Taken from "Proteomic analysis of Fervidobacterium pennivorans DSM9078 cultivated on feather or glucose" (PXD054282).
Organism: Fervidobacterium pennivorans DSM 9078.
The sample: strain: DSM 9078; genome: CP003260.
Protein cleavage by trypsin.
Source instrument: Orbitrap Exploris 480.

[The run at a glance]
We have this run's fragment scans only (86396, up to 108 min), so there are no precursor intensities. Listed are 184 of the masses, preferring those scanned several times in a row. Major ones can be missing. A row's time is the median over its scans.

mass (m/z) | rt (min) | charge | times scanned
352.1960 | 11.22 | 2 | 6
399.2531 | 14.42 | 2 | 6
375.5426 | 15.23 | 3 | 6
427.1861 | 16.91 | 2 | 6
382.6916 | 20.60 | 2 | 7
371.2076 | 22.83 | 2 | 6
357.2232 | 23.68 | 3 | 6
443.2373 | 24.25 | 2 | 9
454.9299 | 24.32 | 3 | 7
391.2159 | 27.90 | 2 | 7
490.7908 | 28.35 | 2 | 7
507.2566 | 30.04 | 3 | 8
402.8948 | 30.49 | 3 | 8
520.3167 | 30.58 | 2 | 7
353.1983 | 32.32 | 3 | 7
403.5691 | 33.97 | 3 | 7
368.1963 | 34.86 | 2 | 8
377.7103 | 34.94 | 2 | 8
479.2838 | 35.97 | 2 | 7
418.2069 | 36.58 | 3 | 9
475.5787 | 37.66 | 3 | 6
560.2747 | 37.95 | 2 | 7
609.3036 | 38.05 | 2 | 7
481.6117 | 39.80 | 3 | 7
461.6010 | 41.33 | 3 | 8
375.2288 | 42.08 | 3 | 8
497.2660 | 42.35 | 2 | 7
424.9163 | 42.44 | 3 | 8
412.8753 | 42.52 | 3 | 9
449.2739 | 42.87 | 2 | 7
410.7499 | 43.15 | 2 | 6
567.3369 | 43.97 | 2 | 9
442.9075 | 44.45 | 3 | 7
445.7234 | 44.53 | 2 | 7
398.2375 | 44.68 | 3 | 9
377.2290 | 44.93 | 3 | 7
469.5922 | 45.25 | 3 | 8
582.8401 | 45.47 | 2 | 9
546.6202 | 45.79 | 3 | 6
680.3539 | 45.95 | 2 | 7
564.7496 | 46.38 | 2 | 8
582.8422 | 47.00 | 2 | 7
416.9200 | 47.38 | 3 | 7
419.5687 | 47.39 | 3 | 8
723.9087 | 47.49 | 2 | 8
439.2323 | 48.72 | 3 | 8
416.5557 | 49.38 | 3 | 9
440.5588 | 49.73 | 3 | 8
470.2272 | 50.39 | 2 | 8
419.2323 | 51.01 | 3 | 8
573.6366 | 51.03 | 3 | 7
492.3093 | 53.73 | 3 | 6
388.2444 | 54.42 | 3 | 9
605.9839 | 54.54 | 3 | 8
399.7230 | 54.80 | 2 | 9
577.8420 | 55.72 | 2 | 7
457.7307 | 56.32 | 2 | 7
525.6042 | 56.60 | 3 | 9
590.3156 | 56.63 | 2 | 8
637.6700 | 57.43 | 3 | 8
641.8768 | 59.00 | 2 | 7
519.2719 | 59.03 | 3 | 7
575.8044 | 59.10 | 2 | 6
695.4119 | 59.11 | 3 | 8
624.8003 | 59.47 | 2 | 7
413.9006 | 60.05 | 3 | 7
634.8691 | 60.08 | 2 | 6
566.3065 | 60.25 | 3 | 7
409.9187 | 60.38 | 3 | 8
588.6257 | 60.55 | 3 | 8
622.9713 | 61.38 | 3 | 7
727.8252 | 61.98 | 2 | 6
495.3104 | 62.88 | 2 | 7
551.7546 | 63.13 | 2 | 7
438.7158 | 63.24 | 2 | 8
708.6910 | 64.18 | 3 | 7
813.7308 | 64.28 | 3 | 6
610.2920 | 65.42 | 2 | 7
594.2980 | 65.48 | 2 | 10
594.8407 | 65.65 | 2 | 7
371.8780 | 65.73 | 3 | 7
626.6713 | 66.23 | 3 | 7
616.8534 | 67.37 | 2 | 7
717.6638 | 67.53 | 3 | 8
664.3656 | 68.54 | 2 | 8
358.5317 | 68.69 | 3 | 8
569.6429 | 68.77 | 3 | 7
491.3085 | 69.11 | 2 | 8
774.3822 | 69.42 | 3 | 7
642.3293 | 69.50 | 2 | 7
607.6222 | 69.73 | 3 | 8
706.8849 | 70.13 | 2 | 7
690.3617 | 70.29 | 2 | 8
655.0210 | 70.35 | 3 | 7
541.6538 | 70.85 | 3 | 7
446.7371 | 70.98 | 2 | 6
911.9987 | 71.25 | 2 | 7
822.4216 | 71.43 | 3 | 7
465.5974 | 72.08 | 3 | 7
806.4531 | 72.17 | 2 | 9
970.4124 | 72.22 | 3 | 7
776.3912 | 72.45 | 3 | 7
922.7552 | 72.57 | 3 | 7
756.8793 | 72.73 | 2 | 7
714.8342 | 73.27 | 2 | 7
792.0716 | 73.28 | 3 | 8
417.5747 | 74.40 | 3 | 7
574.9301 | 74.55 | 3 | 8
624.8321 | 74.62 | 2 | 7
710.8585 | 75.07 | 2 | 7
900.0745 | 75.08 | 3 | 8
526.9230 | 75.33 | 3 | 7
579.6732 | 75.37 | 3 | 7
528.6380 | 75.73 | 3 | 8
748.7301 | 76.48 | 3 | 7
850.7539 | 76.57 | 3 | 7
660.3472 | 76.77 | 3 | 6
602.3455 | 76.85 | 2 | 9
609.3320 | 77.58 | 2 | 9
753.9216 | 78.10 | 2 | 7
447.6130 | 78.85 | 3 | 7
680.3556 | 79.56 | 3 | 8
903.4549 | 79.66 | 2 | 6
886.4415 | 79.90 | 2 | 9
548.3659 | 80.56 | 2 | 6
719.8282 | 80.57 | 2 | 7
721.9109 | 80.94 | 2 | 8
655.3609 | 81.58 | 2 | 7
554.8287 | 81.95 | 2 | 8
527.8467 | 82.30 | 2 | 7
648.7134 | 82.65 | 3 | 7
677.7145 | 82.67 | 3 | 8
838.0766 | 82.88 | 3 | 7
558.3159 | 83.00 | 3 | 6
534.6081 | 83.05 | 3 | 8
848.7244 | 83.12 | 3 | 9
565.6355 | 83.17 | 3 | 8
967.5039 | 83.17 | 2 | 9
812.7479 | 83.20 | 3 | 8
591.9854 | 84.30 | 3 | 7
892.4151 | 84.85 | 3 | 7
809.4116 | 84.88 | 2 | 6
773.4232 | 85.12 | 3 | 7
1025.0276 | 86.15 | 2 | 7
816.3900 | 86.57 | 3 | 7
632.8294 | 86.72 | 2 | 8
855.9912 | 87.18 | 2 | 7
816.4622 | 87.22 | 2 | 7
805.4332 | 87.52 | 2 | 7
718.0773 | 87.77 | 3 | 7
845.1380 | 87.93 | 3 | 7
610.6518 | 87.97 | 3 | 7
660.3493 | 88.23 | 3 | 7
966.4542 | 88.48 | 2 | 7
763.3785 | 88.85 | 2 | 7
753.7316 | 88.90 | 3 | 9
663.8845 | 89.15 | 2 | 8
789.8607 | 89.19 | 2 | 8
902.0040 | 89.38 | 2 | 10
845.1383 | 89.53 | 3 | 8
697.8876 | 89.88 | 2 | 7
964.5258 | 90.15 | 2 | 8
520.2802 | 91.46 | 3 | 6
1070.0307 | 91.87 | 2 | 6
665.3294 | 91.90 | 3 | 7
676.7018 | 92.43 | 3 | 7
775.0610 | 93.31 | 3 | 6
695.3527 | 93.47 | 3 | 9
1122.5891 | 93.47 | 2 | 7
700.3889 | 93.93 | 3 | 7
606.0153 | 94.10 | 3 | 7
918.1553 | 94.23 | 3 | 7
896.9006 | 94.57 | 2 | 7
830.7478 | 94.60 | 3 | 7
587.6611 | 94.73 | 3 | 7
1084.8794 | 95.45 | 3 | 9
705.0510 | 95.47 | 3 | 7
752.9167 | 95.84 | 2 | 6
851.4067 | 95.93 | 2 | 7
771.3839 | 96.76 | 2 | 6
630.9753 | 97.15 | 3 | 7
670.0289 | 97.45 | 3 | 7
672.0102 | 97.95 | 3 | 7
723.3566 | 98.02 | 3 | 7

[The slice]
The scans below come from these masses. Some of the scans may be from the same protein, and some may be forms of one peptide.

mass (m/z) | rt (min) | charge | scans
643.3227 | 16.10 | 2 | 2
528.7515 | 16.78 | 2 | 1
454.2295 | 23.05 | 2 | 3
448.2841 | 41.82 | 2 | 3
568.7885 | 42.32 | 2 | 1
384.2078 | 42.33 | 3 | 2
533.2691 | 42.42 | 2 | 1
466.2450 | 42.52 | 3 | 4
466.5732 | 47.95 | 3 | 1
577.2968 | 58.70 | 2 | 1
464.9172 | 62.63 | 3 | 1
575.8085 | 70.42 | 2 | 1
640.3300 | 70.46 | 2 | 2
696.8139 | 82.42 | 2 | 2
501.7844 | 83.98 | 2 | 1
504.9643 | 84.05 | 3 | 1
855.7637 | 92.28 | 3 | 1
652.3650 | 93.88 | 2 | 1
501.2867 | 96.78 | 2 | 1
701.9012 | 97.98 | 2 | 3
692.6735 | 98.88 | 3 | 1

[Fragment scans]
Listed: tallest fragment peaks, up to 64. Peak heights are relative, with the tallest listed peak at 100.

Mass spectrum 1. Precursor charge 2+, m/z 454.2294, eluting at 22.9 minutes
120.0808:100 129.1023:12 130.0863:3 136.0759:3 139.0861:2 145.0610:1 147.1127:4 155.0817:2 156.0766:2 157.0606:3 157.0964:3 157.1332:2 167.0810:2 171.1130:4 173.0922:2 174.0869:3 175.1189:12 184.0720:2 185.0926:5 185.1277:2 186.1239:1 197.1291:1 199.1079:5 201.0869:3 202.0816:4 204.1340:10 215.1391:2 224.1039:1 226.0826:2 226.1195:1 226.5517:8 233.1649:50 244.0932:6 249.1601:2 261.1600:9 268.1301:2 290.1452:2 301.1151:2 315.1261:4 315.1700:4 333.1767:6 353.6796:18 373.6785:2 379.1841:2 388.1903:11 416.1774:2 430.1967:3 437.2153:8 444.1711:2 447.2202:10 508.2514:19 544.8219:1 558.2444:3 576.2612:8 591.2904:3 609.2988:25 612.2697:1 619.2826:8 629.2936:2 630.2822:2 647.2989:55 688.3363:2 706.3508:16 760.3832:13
Rank 1: FLAENEGK 0.99
Identified fragments: {"y1": 147.1127, "y2": 204.1340, "y3": 333.1767, "y4": 447.2202, "y5": 576.2612, "y6": 647.2989, "y7": 760.3832, "b2": 261.1600, "y1-H2O": 129.1023, "y1-NH3": 130.0863, "y2-H2O": 186.1239, "y3-H2O": 315.1700, "y4-NH3": 430.1967, "y6-H2O": 629.2936, "a2": 233.1649, "internal LA-CO": 157.1332, "internal AE-CO": 173.0922, "internal LA": 185.1277, "internal AE": 201.0869, "internal EN-H2O": 226.0826, "internal EN": 244.0932, "internal NEG": 301.1151, "internal AENE": 444.1711, "immonium F": 120.0808}
Probably co-isolated: GGSPTAFDR/2 at m/z 454.22, with y1 175.1189, b3 202.0816, y2 290.1452, y3 437.2153, y4 508.2514, y5 609.2988, y6 706.3508

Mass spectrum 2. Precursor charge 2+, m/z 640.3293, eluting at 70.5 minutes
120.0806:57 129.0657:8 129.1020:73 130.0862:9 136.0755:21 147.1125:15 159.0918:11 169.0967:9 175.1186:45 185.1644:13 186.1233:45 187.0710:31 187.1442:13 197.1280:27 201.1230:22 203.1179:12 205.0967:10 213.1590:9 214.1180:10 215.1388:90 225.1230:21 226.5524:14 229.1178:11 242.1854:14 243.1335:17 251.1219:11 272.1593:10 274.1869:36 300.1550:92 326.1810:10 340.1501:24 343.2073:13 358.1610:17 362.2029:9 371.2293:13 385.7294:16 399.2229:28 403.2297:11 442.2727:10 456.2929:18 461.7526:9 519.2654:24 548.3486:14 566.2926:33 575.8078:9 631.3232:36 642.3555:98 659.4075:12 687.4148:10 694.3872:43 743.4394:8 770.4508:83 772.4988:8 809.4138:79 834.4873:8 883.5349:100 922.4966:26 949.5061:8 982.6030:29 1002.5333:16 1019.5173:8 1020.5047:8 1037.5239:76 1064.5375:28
Rank 1: EIDIDKYEVR 0.99
Identified fragments: {"y1": 175.1186, "y2": 274.1869, "y3": 403.2297, "y4": 566.2926, "y5": 694.3872, "y6": 809.4138, "y7": 922.4966, "y7++": 461.7526, "y8": 1037.5239, "y8++": 519.2654, "y9++": 575.8078, "b2": 243.1335, "b3": 358.1610, "y8-H2O": 1019.5173, "y8-NH3": 1020.5047, "b2-H2O": 225.1230, "b3-H2O": 340.1501, "a2": 215.1388, "precursor-H2O++": 631.3232, "immonium Y": 136.0755}

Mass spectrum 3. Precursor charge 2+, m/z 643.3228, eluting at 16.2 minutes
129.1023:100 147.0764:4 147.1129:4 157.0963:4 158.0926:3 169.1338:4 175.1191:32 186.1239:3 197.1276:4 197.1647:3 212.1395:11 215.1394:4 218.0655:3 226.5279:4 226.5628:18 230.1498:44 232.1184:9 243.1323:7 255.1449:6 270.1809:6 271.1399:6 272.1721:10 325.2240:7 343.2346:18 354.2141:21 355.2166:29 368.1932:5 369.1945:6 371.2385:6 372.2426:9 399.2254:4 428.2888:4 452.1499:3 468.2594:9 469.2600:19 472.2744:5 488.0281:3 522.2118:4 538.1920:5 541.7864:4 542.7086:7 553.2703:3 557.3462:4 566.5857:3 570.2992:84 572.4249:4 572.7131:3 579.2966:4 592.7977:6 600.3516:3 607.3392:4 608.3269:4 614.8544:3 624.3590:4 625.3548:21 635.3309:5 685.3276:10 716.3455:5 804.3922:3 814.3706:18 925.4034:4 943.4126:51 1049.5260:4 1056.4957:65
Rank 1: TKIEEDPSNPR 0.99
Identified fragments: {"y1": 175.1191, "y2": 272.1721, "y5": 570.2992, "y6": 685.3276, "y7": 814.3706, "y8": 943.4126, "y9": 1056.4957, "y10++": 592.7977, "b2": 230.1498, "b3": 343.2346, "b4": 472.2744, "b6": 716.3455, "y1-NH3": 158.0926, "y2-NH3": 255.1449, "y5-NH3": 553.2703, "y8-H2O": 925.4034, "b2-H2O": 212.1395, "b3-H2O": 325.2240, "internal IE-CO": 215.1394, "internal IE": 243.1323}

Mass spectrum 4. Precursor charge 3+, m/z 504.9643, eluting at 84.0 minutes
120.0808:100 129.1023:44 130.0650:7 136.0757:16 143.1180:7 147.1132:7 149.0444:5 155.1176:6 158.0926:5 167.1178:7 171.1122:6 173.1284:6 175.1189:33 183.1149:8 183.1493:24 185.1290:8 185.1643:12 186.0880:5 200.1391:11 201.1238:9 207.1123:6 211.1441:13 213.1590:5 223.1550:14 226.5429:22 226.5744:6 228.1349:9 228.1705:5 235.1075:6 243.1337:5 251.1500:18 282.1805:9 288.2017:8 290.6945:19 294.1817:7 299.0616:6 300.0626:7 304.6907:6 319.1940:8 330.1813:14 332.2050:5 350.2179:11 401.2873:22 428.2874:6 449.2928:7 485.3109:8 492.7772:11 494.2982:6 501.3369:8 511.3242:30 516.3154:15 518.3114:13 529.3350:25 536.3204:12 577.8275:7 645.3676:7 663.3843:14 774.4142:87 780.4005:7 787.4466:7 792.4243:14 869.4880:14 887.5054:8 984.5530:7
Rank 1: KVSLTPLE(-18.01)FDLLR 0.80 or anything else 0.20
Identified fragments: {"y1": 175.1189, "y2": 288.2017, "y3": 401.2873, "y4": 516.3154, "y5": 663.3843, "y6": 774.4142, "y7": 887.5054, "y8": 984.5530, "y8++": 492.7772, "b2": 228.1705, "b4": 428.2874, "b5": 529.3350, "y1-NH3": 158.0926, "y5-H2O": 645.3676, "y7-H2O": 869.4880, "b2-NH3": 211.1441, "b5-H2O": 511.3242, "b6-H2O++": 304.6907, "a5": 501.3369, "internal SL-CO": 173.1284, "internal SL-H2O": 183.1149, "internal SL": 201.1238, "immonium F": 120.0808}

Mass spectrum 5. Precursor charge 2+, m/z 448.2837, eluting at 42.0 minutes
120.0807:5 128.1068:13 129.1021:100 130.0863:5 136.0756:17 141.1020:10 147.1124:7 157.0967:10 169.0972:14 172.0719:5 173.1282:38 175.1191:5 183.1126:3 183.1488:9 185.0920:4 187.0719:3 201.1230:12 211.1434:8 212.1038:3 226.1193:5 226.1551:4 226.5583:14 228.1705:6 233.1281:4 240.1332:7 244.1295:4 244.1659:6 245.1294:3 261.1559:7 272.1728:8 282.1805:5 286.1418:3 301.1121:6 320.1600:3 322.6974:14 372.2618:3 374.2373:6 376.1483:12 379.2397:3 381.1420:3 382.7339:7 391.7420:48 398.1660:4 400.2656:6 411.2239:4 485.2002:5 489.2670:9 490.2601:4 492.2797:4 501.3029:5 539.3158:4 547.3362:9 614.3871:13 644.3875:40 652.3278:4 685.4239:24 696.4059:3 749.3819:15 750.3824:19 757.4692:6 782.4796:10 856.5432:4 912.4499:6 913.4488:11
Rank 1: LPLSLQPK 0.50 or anything else 0.50
Identified fragments: {"y1": 147.1124, "y2": 244.1659, "y6": 685.4239, "y7": 782.4796, "y7++": 391.7420, "b2": 211.1434, "y1-H2O": 129.1021, "y1-NH3": 130.0863, "y2-H2O": 226.1551, "y7-H2O++": 382.7339, "a2": 183.1488}
Probably co-isolated: SPNGEVLPFKPR/3 at m/z 447.58, with y1 175.1191, b2 185.0920, y2 272.1728, y3 400.2656, b5 485.2002, y4 547.3362, y5 644.3875, y6 757.4692, y7 856.5432

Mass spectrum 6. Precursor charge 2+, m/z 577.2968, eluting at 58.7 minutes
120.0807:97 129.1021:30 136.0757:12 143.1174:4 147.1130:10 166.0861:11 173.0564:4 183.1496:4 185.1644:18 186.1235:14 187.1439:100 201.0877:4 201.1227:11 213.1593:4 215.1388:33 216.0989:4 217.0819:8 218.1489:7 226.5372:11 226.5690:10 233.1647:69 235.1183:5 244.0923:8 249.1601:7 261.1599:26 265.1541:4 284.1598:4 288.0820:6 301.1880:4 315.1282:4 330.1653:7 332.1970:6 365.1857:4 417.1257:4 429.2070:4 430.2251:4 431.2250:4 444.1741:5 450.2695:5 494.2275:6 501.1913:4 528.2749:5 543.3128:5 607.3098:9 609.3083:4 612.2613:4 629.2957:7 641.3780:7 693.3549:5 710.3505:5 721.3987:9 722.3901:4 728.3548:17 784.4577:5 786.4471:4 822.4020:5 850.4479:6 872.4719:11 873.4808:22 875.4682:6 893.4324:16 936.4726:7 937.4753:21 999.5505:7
Compared with scan 1, this peptide measures about 246.13 Da heavier. Recurring here: scan 1's b2. Shifted by that mass: that scan's y2 to 450.2695 (y4 here), y4 to 693.3549 (y6 here), y5 to 822.4020 (y7 here), y6 to 893.4324 (y8 here).
Rank 1: FLAENEGKVF 0.85 or anything else 0.15
Identified fragments: {"y1": 166.0861, "y2": 265.1541, "y4": 450.2695, "y6": 693.3549, "y7": 822.4020, "y8": 893.4324, "b2": 261.1599, "b3": 332.1970, "a2": 233.1647, "internal AEN": 315.1282, "internal NEGK": 429.2070, "internal AENE": 444.1741, "immonium F": 120.0807}

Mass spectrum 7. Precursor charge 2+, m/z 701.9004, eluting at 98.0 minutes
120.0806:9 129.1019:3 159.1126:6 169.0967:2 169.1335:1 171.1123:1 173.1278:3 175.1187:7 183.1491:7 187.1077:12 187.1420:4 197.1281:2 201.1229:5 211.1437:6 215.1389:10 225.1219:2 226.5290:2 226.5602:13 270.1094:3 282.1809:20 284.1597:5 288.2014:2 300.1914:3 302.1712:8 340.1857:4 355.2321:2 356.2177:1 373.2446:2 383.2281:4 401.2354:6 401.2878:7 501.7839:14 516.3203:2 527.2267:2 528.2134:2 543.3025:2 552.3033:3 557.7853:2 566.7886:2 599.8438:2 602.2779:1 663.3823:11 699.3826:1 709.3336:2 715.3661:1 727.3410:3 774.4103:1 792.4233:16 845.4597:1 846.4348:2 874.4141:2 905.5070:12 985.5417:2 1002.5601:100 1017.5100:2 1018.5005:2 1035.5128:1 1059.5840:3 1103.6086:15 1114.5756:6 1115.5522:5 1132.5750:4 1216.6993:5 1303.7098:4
Rank 1: VSLTPLEFDLLR 0.99
Identified fragments: {"y1": 175.1187, "y2": 288.2014, "y3": 401.2878, "y5": 663.3823, "y6": 792.4233, "y7": 905.5070, "y8": 1002.5601, "y8++": 501.7839, "y9": 1103.6086, "y9++": 552.3033, "y10": 1216.6993, "b2": 187.1077, "b3": 300.1914, "b4": 401.2354, "y6-H2O": 774.4103, "y8-NH3": 985.5417, "y9-H2O++": 543.3025, "y10-H2O++": 599.8438, "b2-H2O": 169.0967, "b3-H2O": 282.1809, "b4-H2O": 383.2281, "a2": 159.1126, "a4": 373.2446, "internal SL-CO": 173.1278, "internal PL-CO": 183.1491, "internal LT-CO": 187.1420, "internal LT-H2O": 197.1281, "internal SL": 201.1229, "internal PL": 211.1437, "internal LT": 215.1389, "internal SLT-H2O": 284.1597, "internal SLT": 302.1712, "internal PLE": 340.1857, "internal PLEFD": 602.2779, "internal PLEFDL": 715.3661, "immonium F": 120.0806}

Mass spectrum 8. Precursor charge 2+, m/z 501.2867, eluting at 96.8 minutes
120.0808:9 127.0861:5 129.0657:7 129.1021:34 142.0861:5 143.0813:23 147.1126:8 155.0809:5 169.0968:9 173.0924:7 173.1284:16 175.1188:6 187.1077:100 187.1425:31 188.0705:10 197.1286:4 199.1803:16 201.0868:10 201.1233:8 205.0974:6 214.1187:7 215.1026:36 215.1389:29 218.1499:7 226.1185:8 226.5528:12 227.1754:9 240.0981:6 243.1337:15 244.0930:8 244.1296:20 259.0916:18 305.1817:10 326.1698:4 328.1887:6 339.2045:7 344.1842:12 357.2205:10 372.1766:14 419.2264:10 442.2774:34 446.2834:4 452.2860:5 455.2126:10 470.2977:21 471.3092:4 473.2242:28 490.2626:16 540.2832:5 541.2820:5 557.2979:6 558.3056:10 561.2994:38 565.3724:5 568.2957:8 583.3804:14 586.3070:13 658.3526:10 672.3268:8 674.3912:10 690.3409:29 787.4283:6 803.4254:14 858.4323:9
Rank 1: DVLLDKLW 0.65 or anything else 0.35
Identified fragments: {"y1": 205.0974, "y3": 446.2834, "y4": 561.2994, "y5": 674.3912, "b2": 215.1026, "b3": 328.1887, "a2": 187.1077, "internal LLDK": 470.2977}

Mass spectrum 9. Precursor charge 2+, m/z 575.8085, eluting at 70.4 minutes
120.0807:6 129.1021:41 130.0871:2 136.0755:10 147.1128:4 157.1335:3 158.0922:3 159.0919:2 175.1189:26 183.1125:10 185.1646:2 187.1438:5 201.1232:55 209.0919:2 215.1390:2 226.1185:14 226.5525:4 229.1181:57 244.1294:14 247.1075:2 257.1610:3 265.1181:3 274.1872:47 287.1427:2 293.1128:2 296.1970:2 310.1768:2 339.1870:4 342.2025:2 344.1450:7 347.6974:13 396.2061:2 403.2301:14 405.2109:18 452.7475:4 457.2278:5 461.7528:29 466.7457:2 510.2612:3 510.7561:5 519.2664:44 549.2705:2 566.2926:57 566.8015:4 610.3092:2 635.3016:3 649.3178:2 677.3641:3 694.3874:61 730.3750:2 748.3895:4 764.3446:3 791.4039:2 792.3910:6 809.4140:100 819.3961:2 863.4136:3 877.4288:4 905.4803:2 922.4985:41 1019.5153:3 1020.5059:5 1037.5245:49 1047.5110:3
Against scan 2, this peptide measures about 129.04 Da lighter. The peaks in common include scan 2's y3, y4, y5, y6, y7, y7++, y8 and y8++. Moved by the same mass: scan 2's b3 to 229.1181 (b2 here).
Rank 1: IDIDKYEVR 0.99
Identified fragments: {"y1": 175.1189, "y2": 274.1872, "y3": 403.2301, "y4": 566.2926, "y5": 694.3874, "y5++": 347.6974, "y6": 809.4140, "y6++": 405.2109, "y7": 922.4985, "y7++": 461.7528, "y8": 1037.5245, "y8++": 519.2664, "b2": 229.1181, "b3": 342.2025, "b4": 457.2278, "b6": 748.3895, "b7": 877.4288, "y1-NH3": 158.0922, "y2-NH3": 257.1610, "y4-NH3": 549.2705, "y5-NH3": 677.3641, "y5-NH3++": 339.1870, "y6-H2O": 791.4039, "y6-NH3": 792.3910, "y6-H2O++": 396.2061, "y7-NH3": 905.4803, "y7-H2O++": 452.7475, "y8-H2O": 1019.5153, "y8-NH3": 1020.5059, "y8-H2O++": 510.2612, "y8-NH3++": 510.7561, "b6-H2O": 730.3750, "a2": 201.1232, "precursor-H2O++": 566.8015, "internal DK": 244.1294, "internal YE-CO": 265.1181, "internal YE": 293.1128, "internal DID": 344.1450, "immonium Y": 136.0755}

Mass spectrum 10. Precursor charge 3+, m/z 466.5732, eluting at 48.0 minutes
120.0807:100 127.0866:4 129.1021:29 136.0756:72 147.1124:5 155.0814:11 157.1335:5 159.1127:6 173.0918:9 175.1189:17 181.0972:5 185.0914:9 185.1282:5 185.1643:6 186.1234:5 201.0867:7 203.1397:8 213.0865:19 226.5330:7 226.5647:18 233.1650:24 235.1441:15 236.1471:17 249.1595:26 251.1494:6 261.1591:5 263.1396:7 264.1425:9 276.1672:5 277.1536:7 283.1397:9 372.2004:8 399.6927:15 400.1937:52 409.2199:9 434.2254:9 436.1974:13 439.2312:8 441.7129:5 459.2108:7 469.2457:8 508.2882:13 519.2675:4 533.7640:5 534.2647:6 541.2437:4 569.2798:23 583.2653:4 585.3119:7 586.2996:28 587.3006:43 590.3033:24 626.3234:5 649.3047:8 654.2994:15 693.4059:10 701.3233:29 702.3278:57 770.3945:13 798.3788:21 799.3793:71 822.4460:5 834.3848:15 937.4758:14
Rank 1: FLAEN(+0.98)EGKVFSR 0.98
Identified fragments: {"y1": 175.1189, "y3": 409.2199, "y4": 508.2882, "y6": 693.4059, "y7": 822.4460, "y8": 937.4758, "y8++": 469.2457, "y9++": 533.7640, "y10++": 569.2798, "b2": 261.1591, "a2": 233.1650, "immonium F": 120.0807}

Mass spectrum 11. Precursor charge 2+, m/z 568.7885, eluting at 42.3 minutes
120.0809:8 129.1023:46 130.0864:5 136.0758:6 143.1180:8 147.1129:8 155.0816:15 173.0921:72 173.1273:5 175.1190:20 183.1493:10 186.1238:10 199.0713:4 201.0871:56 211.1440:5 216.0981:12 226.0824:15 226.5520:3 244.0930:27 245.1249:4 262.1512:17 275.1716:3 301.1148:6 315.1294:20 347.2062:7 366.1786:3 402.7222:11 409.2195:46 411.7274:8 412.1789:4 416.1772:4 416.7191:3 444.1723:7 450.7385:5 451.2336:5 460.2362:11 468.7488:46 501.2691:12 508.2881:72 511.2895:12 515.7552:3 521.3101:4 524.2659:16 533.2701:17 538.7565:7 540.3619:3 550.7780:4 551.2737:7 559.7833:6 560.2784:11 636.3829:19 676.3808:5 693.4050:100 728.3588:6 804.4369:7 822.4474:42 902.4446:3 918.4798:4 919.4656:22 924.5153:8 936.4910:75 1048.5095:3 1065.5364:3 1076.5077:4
Against scan 10, the neutral mass is about 261.14 Da lighter. Shared peaks include that scan's y1, y3, y4, y6 and y7.
Rank 1: AENEGKVFSR 0.99
Identified fragments: {"y1": 175.1190, "y2": 262.1512, "y3": 409.2195, "y4": 508.2881, "y5": 636.3829, "y6": 693.4050, "y6++": 347.2062, "y7": 822.4474, "y7++": 411.7274, "y8": 936.4910, "y8++": 468.7488, "y9": 1065.5364, "y9++": 533.2701, "b2": 201.0871, "b3": 315.1294, "b4": 444.1723, "b7": 728.3588, "y2-NH3": 245.1249, "y6-NH3": 676.3808, "y7-H2O": 804.4369, "y7-H2O++": 402.7222, "y8-H2O": 918.4798, "y8-NH3": 919.4656, "y8-NH3++": 460.2362, "y9-NH3": 1048.5095, "y9-H2O++": 524.2659, "a2": 173.0921, "a4": 416.1772, "precursor-H2O++": 559.7833, "precursor-NH3++": 560.2784, "internal GK": 186.1238, "internal EN-CO": 216.0981, "internal EN-H2O": 226.0824, "internal EN": 244.0930, "internal NEG": 301.1148, "immonium F": 120.0809}

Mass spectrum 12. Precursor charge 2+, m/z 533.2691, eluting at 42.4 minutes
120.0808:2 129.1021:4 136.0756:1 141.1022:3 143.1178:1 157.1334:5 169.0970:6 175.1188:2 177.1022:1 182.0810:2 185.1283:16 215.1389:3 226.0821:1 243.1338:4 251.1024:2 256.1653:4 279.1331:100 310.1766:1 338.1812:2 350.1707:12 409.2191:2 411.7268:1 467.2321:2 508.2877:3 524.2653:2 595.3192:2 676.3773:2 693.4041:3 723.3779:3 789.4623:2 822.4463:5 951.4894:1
Compared with scan 11, this peptide measures about 71.04 Da lighter. Shared peaks include scan 11's y1, y3, y4, y6, y7 and y7++.
Rank 1: ENEGKVFSR 0.90
Identified fragments: {"y1": 175.1188, "y3": 409.2191, "y4": 508.2877, "y6": 693.4041, "y7": 822.4463, "y7++": 411.7268, "y6-NH3": 676.3773, "b2-H2O": 226.0821, "precursor-H2O++": 524.2653, "immonium F": 120.0808}

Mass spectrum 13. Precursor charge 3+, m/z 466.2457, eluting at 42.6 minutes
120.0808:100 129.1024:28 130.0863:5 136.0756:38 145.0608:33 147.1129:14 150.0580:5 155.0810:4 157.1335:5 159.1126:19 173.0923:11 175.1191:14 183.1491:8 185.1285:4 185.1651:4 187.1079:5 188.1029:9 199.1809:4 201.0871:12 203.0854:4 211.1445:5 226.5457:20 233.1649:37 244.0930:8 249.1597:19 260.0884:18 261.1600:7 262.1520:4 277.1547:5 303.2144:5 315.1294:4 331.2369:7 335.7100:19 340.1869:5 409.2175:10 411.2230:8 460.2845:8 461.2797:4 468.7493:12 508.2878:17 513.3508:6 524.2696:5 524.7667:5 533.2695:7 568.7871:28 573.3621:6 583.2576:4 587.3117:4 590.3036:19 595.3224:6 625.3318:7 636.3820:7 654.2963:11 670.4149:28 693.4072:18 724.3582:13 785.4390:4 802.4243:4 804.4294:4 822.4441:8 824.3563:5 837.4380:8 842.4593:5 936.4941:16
Relative to scan 10, this peptide measures about 0.98 Da lighter. The peaks in common include scan 10's b2, y1, y3, y4, y6 and y7. Shifted by that mass, divided by the ion's charge: that scan's y8 to 936.4941, y8++ to 468.7493, y9++ to 533.2695, y10++ to 568.7871.
Rank 1: FLAENEGKVFSR 0.99
Identified fragments: {"y1": 175.1191, "y2": 262.1520, "y3": 409.2175, "y4": 508.2878, "y5": 636.3820, "y6": 693.4072, "y7": 822.4441, "y8": 936.4941, "y8++": 468.7493, "y9++": 533.2695, "y10++": 568.7871, "y11++": 625.3318, "b2": 261.1600, "y7-H2O": 804.4294, "y9-H2O++": 524.2696, "a2": 233.1649, "internal AEN": 315.1294, "immonium F": 120.0808, "y9-H2O++ 13C": 524.7667}
Probably co-isolated: SGDPIEALK/2 at m/z 465.25, with b2 145.0608, y1 147.1129, b3 260.0884, y3 331.2369, y5 573.3621, y6 670.4149, y7 785.4390, y8 842.4593

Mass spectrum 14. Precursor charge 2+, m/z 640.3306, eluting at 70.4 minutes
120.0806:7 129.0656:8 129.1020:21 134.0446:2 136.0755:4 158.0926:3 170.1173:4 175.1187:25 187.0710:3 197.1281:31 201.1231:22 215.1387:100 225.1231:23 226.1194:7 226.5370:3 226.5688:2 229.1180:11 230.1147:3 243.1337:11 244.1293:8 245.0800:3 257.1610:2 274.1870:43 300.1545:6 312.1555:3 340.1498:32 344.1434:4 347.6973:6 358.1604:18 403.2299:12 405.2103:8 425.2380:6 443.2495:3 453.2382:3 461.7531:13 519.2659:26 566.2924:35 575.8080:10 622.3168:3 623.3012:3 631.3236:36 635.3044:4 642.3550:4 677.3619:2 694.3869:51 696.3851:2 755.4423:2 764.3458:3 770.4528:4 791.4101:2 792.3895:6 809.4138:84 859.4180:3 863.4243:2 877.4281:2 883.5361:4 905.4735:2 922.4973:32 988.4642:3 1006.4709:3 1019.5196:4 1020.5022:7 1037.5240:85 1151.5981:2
Same precursor as scan 2 and at about the same time. The peaks in common include that scan's y4, y5, y6, y7, y7++, y8, y8++ and y9++.
Rank 1: EIDIDKYEVR 0.99
Identified fragments: {"y1": 175.1187, "y2": 274.1870, "y3": 403.2299, "y4": 566.2924, "y5": 694.3869, "y5++": 347.6973, "y6": 809.4138, "y6++": 405.2103, "y7": 922.4973, "y7++": 461.7531, "y8": 1037.5240, "y8++": 519.2659, "y9++": 575.8080, "b2": 243.1337, "b3": 358.1604, "b7": 877.4281, "b8": 1006.4709, "y1-NH3": 158.0926, "y2-NH3": 257.1610, "y5-NH3": 677.3619, "y6-H2O": 791.4101, "y6-NH3": 792.3895, "y7-NH3": 905.4735, "y8-H2O": 1019.5196, "y8-NH3": 1020.5022, "b2-H2O": 225.1231, "b3-H2O": 340.1498, "b4-H2O": 453.2382, "b7-H2O": 859.4180, "b8-H2O": 988.4642, "a2": 215.1387, "precursor-H2O++": 631.3236, "internal ID-CO": 201.1231, "internal ID": 229.1180, "internal DK": 244.1293, "internal DID": 344.1434, "immonium Y": 136.0755}

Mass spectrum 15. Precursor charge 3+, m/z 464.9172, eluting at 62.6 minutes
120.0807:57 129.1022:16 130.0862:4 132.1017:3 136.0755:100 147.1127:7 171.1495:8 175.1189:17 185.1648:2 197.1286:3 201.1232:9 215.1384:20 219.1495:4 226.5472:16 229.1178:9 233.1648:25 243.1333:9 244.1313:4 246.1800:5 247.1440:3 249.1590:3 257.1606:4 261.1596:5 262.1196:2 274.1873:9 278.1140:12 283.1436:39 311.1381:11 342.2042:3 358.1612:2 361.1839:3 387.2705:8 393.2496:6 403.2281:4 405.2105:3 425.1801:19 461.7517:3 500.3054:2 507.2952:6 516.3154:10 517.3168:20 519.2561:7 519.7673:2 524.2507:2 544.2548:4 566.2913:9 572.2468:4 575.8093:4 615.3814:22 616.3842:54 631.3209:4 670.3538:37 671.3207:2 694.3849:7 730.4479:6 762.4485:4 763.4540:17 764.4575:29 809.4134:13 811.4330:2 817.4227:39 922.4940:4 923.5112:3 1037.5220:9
Relative to scan 14, the neutral mass is about 113.08 Da heavier. Shared peaks include that scan's y4, y5, y6, y6++, y7, y7++, y8 and y9++.
Rank 1: LEIDIDKYEVR 0.99
Identified fragments: {"y1": 175.1189, "y2": 274.1873, "y3": 403.2281, "y4": 566.2913, "y5": 694.3849, "y6": 809.4134, "y6++": 405.2105, "y7": 922.4940, "y7++": 461.7517, "y8": 1037.5220, "y9++": 575.8093, "b2": 243.1333, "y2-NH3": 257.1606, "y10-H2O++": 631.3209, "a2": 215.1384, "internal IDI": 342.2042, "internal EID": 358.1612, "immonium Y": 136.0755}

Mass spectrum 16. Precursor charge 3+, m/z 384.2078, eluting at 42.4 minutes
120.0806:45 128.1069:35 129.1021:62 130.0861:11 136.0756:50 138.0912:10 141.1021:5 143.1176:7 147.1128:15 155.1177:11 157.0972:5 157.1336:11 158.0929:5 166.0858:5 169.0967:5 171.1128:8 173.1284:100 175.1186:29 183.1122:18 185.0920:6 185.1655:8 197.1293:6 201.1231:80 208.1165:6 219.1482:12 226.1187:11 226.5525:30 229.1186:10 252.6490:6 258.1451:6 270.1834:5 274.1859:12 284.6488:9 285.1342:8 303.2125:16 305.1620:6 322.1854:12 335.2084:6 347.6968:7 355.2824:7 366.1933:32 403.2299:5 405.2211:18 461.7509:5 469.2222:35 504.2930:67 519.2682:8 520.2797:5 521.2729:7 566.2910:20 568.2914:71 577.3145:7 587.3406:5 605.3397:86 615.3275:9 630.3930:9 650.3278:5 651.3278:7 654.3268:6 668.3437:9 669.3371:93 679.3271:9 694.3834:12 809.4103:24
Same neutral mass as scan 9, at another charge, but 28 min earlier. Shared peaks include scan 9's y2, y3, y4, y5, y5++, y6, y7++ and y8++.
Rank 1: IDIDKYEVR 0.99
Identified fragments: {"y1": 175.1186, "y2": 274.1859, "y3": 403.2299, "y4": 566.2910, "y5": 694.3834, "y5++": 347.6968, "y6": 809.4103, "y7++": 461.7509, "y8++": 519.2682, "b2": 229.1186, "y1-NH3": 158.0929, "b5-NH3": 568.2914, "b5-NH3++": 284.6488, "a2": 201.1231, "immonium Y": 136.0756}

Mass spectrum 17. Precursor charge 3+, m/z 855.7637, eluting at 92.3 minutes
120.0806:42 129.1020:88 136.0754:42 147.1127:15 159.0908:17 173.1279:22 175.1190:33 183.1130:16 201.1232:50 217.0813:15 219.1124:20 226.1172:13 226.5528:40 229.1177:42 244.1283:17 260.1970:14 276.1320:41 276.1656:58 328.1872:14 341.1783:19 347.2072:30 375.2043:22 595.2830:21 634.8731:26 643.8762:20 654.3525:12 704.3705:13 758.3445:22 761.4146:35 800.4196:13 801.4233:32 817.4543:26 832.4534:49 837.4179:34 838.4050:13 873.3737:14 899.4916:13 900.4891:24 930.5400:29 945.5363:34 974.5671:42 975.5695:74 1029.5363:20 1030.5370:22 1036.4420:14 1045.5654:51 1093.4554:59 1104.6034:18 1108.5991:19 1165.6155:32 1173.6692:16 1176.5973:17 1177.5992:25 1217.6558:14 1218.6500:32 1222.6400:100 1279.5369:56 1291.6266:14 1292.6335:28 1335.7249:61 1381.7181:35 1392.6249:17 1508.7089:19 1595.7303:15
Rank 1: VFSRDVLLDKLWGYDYFGDTR 0.99
Identified fragments: {"y1": 175.1190, "y2": 276.1656, "y5": 595.2830, "y6": 758.3445, "y7": 873.3737, "y8": 1036.4420, "y9": 1093.4554, "y10": 1279.5369, "y11": 1392.6249, "b6": 704.3705, "b7": 817.4543, "b8": 930.5400, "b9": 1045.5654, "b10": 1173.6692, "b11++": 643.8762, "b7-NH3": 800.4196, "b11-H2O++": 634.8731, "internal DVL": 328.1872, "immonium F": 120.0806, "immonium Y": 136.0754, "immonium W": 159.0908}
Probably co-isolated: AFGVLGGYIAGSETLVR/2 at m/z 855.47, with b2 219.1124, b3 276.1320, b4 375.2043, y7 761.4146, y8 832.4534, y9 945.5363, y10 1108.5991, y11 1165.6155, y12 1222.6400, y13 1335.7249

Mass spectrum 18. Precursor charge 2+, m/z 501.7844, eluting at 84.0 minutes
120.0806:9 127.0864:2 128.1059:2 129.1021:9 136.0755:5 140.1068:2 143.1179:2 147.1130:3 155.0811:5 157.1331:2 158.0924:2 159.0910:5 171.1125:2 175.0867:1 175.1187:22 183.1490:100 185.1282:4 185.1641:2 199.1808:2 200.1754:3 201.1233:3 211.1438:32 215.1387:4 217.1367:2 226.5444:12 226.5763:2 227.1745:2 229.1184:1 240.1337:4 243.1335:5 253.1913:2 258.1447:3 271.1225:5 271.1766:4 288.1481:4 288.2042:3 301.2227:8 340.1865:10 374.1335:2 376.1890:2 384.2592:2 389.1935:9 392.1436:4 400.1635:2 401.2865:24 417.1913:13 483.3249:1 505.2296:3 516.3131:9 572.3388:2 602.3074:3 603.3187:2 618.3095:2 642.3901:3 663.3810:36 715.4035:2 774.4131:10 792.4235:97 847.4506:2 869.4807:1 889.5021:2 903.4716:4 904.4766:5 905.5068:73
Relative to scan 7, this peptide measures about 400.23 Da lighter. Recurring here: that scan's y1, y2, y3, y5, y6 and y7.
Rank 1: PLEFDLLR 0.99
Identified fragments: {"y1": 175.1187, "y2": 288.2042, "y3": 401.2865, "y4": 516.3131, "y5": 663.3810, "y6": 792.4235, "y7": 905.5068, "b2": 211.1438, "b3": 340.1865, "y1-NH3": 158.0924, "y2-NH3": 271.1766, "y3-NH3": 384.2592, "y6-H2O": 774.4131, "a2": 183.1490, "internal LL-CO": 199.1808, "internal DL-CO": 201.1233, "internal LE-CO": 215.1387, "internal LL": 227.1745, "internal DL": 229.1184, "internal LE": 243.1335, "internal EFD-H2O": 374.1335, "internal FDL": 376.1890, "internal EFD": 392.1436, "internal LEFD": 505.2296, "immonium F": 120.0806}

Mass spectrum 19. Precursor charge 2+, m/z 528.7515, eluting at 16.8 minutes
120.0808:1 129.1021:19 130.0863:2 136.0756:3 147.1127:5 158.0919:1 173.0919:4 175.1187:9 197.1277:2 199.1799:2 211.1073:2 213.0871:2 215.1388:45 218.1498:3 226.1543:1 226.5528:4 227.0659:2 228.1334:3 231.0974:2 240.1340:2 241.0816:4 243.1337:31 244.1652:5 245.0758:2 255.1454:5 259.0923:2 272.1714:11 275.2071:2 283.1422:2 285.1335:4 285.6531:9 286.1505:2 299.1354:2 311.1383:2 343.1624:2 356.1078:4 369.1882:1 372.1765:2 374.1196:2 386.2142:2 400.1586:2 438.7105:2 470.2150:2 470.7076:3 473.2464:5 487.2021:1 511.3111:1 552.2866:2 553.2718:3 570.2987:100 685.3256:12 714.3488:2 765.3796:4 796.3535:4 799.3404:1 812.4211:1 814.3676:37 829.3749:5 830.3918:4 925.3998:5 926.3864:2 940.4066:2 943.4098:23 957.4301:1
Compared with scan 3, this peptide measures about 229.14 Da lighter. Shared peaks include scan 3's y1, y2, y5, y6, y7 and y8. Moved by the same mass: scan 3's b4 to 243.1337 (b2 here), b6 to 487.2021 (b4 here).
Rank 1: IEEDPSNPR 0.99
Identified fragments: {"y1": 175.1187, "y2": 272.1714, "y3": 386.2142, "y4": 473.2464, "y5": 570.2987, "y5++": 285.6531, "y6": 685.3256, "y6++": 343.1624, "y7": 814.3676, "y8": 943.4098, "b2": 243.1337, "b3": 372.1765, "b4": 487.2021, "y1-NH3": 158.0919, "y2-NH3": 255.1454, "y3-NH3": 369.1882, "y5-H2O": 552.2866, "y5-NH3": 553.2718, "y7-H2O": 796.3535, "y8-H2O": 925.3998, "y8-NH3": 926.3864, "a2": 215.1388, "internal DP": 213.0871, "internal ED-H2O": 227.0659, "internal EE-CO": 231.0974, "internal EE-H2O": 241.0816, "internal ED": 245.0758, "internal EE": 259.0923, "internal PSN": 299.1354, "internal EED-H2O": 356.1078, "internal EED": 374.1196}

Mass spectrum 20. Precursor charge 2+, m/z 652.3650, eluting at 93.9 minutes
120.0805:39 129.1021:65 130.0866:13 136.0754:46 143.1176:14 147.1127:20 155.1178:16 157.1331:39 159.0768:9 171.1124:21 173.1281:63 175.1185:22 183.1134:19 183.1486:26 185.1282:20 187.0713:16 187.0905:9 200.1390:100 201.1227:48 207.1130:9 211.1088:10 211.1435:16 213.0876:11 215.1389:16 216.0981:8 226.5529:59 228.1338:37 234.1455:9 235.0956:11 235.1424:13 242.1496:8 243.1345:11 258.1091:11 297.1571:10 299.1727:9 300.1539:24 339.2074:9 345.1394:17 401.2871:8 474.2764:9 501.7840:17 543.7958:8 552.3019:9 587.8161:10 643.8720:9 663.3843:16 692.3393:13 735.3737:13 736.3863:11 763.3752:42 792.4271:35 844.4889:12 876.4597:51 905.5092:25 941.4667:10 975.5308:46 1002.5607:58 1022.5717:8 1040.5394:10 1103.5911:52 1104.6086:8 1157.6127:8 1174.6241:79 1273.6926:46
Compared with scan 7, this peptide measures about 99.07 Da lighter. Shared peaks include scan 7's y1, y3, y5, y6, y7, y8, y8++ and y9++. Moved by the same mass: that scan's b3 to 201.1227 (b2 here).
Rank 1: SLTPLEFDLLR 0.99
Identified fragments: {"y1": 175.1185, "y3": 401.2871, "y5": 663.3843, "y6": 792.4271, "y7": 905.5092, "y8": 1002.5607, "y8++": 501.7840, "y9++": 552.3019, "b2": 201.1227, "y9-NH3++": 543.7958, "b2-H2O": 183.1134, "a2": 173.1281, "immonium F": 120.0805}

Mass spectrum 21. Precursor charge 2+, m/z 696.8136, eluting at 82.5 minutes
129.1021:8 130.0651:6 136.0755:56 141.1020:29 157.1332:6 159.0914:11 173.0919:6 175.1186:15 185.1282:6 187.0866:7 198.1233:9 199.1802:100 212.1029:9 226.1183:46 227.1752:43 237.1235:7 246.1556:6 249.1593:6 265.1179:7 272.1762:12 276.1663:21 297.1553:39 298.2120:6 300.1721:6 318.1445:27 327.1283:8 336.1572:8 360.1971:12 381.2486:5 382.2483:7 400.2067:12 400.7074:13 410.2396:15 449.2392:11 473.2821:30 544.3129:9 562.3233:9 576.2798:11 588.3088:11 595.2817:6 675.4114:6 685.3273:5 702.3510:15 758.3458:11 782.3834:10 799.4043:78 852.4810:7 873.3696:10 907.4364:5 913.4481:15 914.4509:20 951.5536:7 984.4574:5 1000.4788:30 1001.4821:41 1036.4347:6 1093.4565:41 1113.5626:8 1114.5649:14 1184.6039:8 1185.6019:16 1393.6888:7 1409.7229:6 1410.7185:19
Against scan 17, this peptide measures about 1172.66 Da lighter. The peaks in common include that scan's y1, y2, y5, y6, y7, y8 and y9.
Rank 1: LWGYDYFGDTR 0.99
Identified fragments: {"y1": 175.1186, "y2": 276.1663, "y5": 595.2817, "y6": 758.3458, "y7": 873.3696, "y8": 1036.4347, "y9": 1093.4565, "b2": 300.1721, "a2": 272.1762, "immonium Y": 136.0755, "immonium W": 159.0914}
Probably co-isolated: LIATYLPQALSNPNDLNAR/3 at m/z 695.37, with b2 227.1752, y2 246.1556, b3 298.2120, y3 360.1971, y4 473.2821, b5 562.3233, y5 588.3088, y6 702.3510, y7 799.4043, y8 913.4481, y9 1000.4788, y10 1113.5626, y11 1184.6039

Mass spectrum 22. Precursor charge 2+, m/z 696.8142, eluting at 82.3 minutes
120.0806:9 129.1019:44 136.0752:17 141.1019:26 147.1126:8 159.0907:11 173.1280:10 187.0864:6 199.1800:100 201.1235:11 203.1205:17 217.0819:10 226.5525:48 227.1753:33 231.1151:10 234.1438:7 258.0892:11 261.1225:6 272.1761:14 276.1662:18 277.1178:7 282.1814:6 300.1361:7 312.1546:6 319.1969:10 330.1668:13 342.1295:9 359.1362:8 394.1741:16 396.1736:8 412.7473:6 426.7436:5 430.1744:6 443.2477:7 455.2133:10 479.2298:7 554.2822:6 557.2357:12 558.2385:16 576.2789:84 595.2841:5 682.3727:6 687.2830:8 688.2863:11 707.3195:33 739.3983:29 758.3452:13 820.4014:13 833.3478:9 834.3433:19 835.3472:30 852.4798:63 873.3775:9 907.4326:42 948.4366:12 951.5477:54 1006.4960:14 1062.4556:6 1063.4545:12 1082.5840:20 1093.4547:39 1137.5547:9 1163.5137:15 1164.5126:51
The same precursor as scan 21 and at about the same time. Shared peaks include scan 21's y2, y5, y6, y7 and y9.
Rank 1: LWGYDYFGDTR 0.90
Identified fragments: {"y2": 276.1662, "y5": 595.2841, "y6": 758.3452, "y7": 873.3775, "y9": 1093.4547, "a2": 272.1761, "immonium F": 120.0806, "immonium Y": 136.0752, "immonium W": 159.0907}
Probably co-isolated: IGVKPEDIVMVSIMPC(+57.02)TAK/3 at m/z 696.70, with y1 147.1126, y3 319.1969, y4 479.2298, y5 576.2789, y6 707.3195, b7 739.3983, y7 820.4014, b8 852.4798, y8 907.4326, b9 951.5477, b10 1082.5840

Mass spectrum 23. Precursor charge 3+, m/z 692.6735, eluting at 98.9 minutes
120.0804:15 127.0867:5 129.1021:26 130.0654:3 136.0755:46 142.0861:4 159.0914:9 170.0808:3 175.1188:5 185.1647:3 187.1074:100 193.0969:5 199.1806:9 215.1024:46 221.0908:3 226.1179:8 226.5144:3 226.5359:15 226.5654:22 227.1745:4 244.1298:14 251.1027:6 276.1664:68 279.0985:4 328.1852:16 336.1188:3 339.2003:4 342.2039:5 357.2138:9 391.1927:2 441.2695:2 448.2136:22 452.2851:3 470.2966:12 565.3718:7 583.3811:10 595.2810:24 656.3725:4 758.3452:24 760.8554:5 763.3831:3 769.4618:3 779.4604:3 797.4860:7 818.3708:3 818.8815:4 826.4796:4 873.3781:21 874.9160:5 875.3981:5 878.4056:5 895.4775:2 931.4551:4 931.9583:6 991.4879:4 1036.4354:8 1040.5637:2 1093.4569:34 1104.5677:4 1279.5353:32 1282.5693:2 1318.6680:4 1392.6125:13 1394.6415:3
Compared with scan 17, the neutral mass is about 489.27 Da lighter. Shared peaks include that scan's y2, y5, y6, y7, y8, y9, y10 and y11. Shifted by that mass: that scan's b6 to 215.1024 (b2 here), b7 to 328.1852 (b3 here), b8 to 441.2695 (b4 here).
Rank 1: DVLLDKLWGYDYFGDTR 0.99
Identified fragments: {"y1": 175.1188, "y2": 276.1664, "y3": 391.1927, "y4": 448.2136, "y5": 595.2810, "y6": 758.3452, "y7": 873.3781, "y8": 1036.4354, "y9": 1093.4569, "y10": 1279.5353, "y11": 1392.6125, "y12++": 760.8554, "y13++": 818.3708, "y14++": 874.9160, "y15++": 931.4551, "b2": 215.1024, "b3": 328.1852, "b4": 441.2695, "b11": 1318.6680, "b7-H2O": 779.4604, "a2": 187.1074, "internal GY-CO": 193.0969, "internal LL-CO": 199.1806, "internal GY": 221.0908, "internal LL": 227.1745, "internal DK": 244.1298, "internal YD-CO": 251.1027, "internal YD": 279.0985, "internal GYD": 336.1188, "internal LLD": 342.2039, "internal LDK": 357.2138, "internal LLDK": 470.2966, "immonium F": 120.0804, "immonium Y": 136.0755, "immonium W": 159.0914, "y15++ 13C": 931.9583}

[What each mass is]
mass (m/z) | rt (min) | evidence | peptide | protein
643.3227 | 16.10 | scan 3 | TKIEEDPSNPR | Response regulator with CheY-like receiver domain and winged-helix DNA-binding domain (H9U9P9)
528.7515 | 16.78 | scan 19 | IEEDPSNPR | Response regulator with CheY-like receiver domain and winged-helix DNA-binding domain (H9U9P9)
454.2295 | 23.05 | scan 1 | FLAENEGK | Response regulator with CheY-like receiver domain and winged-helix DNA-binding domain (H9U9P9)
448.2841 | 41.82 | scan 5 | LPLSLQPK (only a guess) | Sigma-54-dependent transcriptional regulator (A0A832MVT0), if the peptide is right
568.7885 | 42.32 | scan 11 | AENEGKVFSR | Response regulator with CheY-like receiver domain and winged-helix DNA-binding domain (H9U9P9)
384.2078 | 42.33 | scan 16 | IDIDKYEVR | Response regulator with CheY-like receiver domain and winged-helix DNA-binding domain (H9U9P9)
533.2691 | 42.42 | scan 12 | ENEGKVFSR | Response regulator with CheY-like receiver domain and winged-helix DNA-binding domain (H9U9P9)
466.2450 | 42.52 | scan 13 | FLAENEGKVFSR | Response regulator with CheY-like receiver domain and winged-helix DNA-binding domain (H9U9P9)
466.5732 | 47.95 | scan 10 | FLAEN(+0.98)EGKVFSR | Response regulator with CheY-like receiver domain and winged-helix DNA-binding domain (H9U9P9)
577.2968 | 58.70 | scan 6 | FLAENEGKVF | Response regulator with CheY-like receiver domain and winged-helix DNA-binding domain (H9U9P9)
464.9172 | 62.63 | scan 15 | LEIDIDKYEVR | Response regulator with CheY-like receiver domain and winged-helix DNA-binding domain (H9U9P9)
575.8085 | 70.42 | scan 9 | IDIDKYEVR | Response regulator with CheY-like receiver domain and winged-helix DNA-binding domain (H9U9P9)
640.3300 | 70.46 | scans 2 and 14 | EIDIDKYEVR | Response regulator with CheY-like receiver domain and winged-helix DNA-binding domain (H9U9P9)
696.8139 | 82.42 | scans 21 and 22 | LWGYDYFGDTR | Response regulator with CheY-like receiver domain and winged-helix DNA-binding domain (H9U9P9)
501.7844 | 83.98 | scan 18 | PLEFDLLR | Response regulator with CheY-like receiver domain and winged-helix DNA-binding domain (H9U9P9)
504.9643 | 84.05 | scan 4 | KVSLTPLE(-18.01)FDLLR (uncertain) | Response regulator with CheY-like receiver domain and winged-helix DNA-binding domain (H9U9P9), if the peptide is right
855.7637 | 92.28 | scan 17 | VFSRDVLLDKLWGYDYFGDTR | Response regulator with CheY-like receiver domain and winged-helix DNA-binding domain (H9U9P9)
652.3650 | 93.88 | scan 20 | SLTPLEFDLLR | Response regulator with CheY-like receiver domain and winged-helix DNA-binding domain (H9U9P9)
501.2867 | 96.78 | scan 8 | DVLLDKLW (uncertain) | Response regulator with CheY-like receiver domain and winged-helix DNA-binding domain (H9U9P9), if the peptide is right
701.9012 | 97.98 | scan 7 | VSLTPLEFDLLR | Response regulator with CheY-like receiver domain and winged-helix DNA-binding domain (H9U9P9)
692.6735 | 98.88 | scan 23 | DVLLDKLWGYDYFGDTR | Response regulator with CheY-like receiver domain and winged-helix DNA-binding domain (H9U9P9)

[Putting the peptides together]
- Scans 1, 2, 3, 6, 7, 9, 10, 11, 12, 13, 14, 15, 16, 17, 18, 19, 20, 21, 22 and 23: 16 peptides of Response regulator with CheY-like receiver domain and winged-helix DNA-binding domain (Ferpe_0080, H9U9P9). These scans cover residues 143-153, 159-199 and 210-220 of its 240 residues. Scans 4 and 8 may belong here too.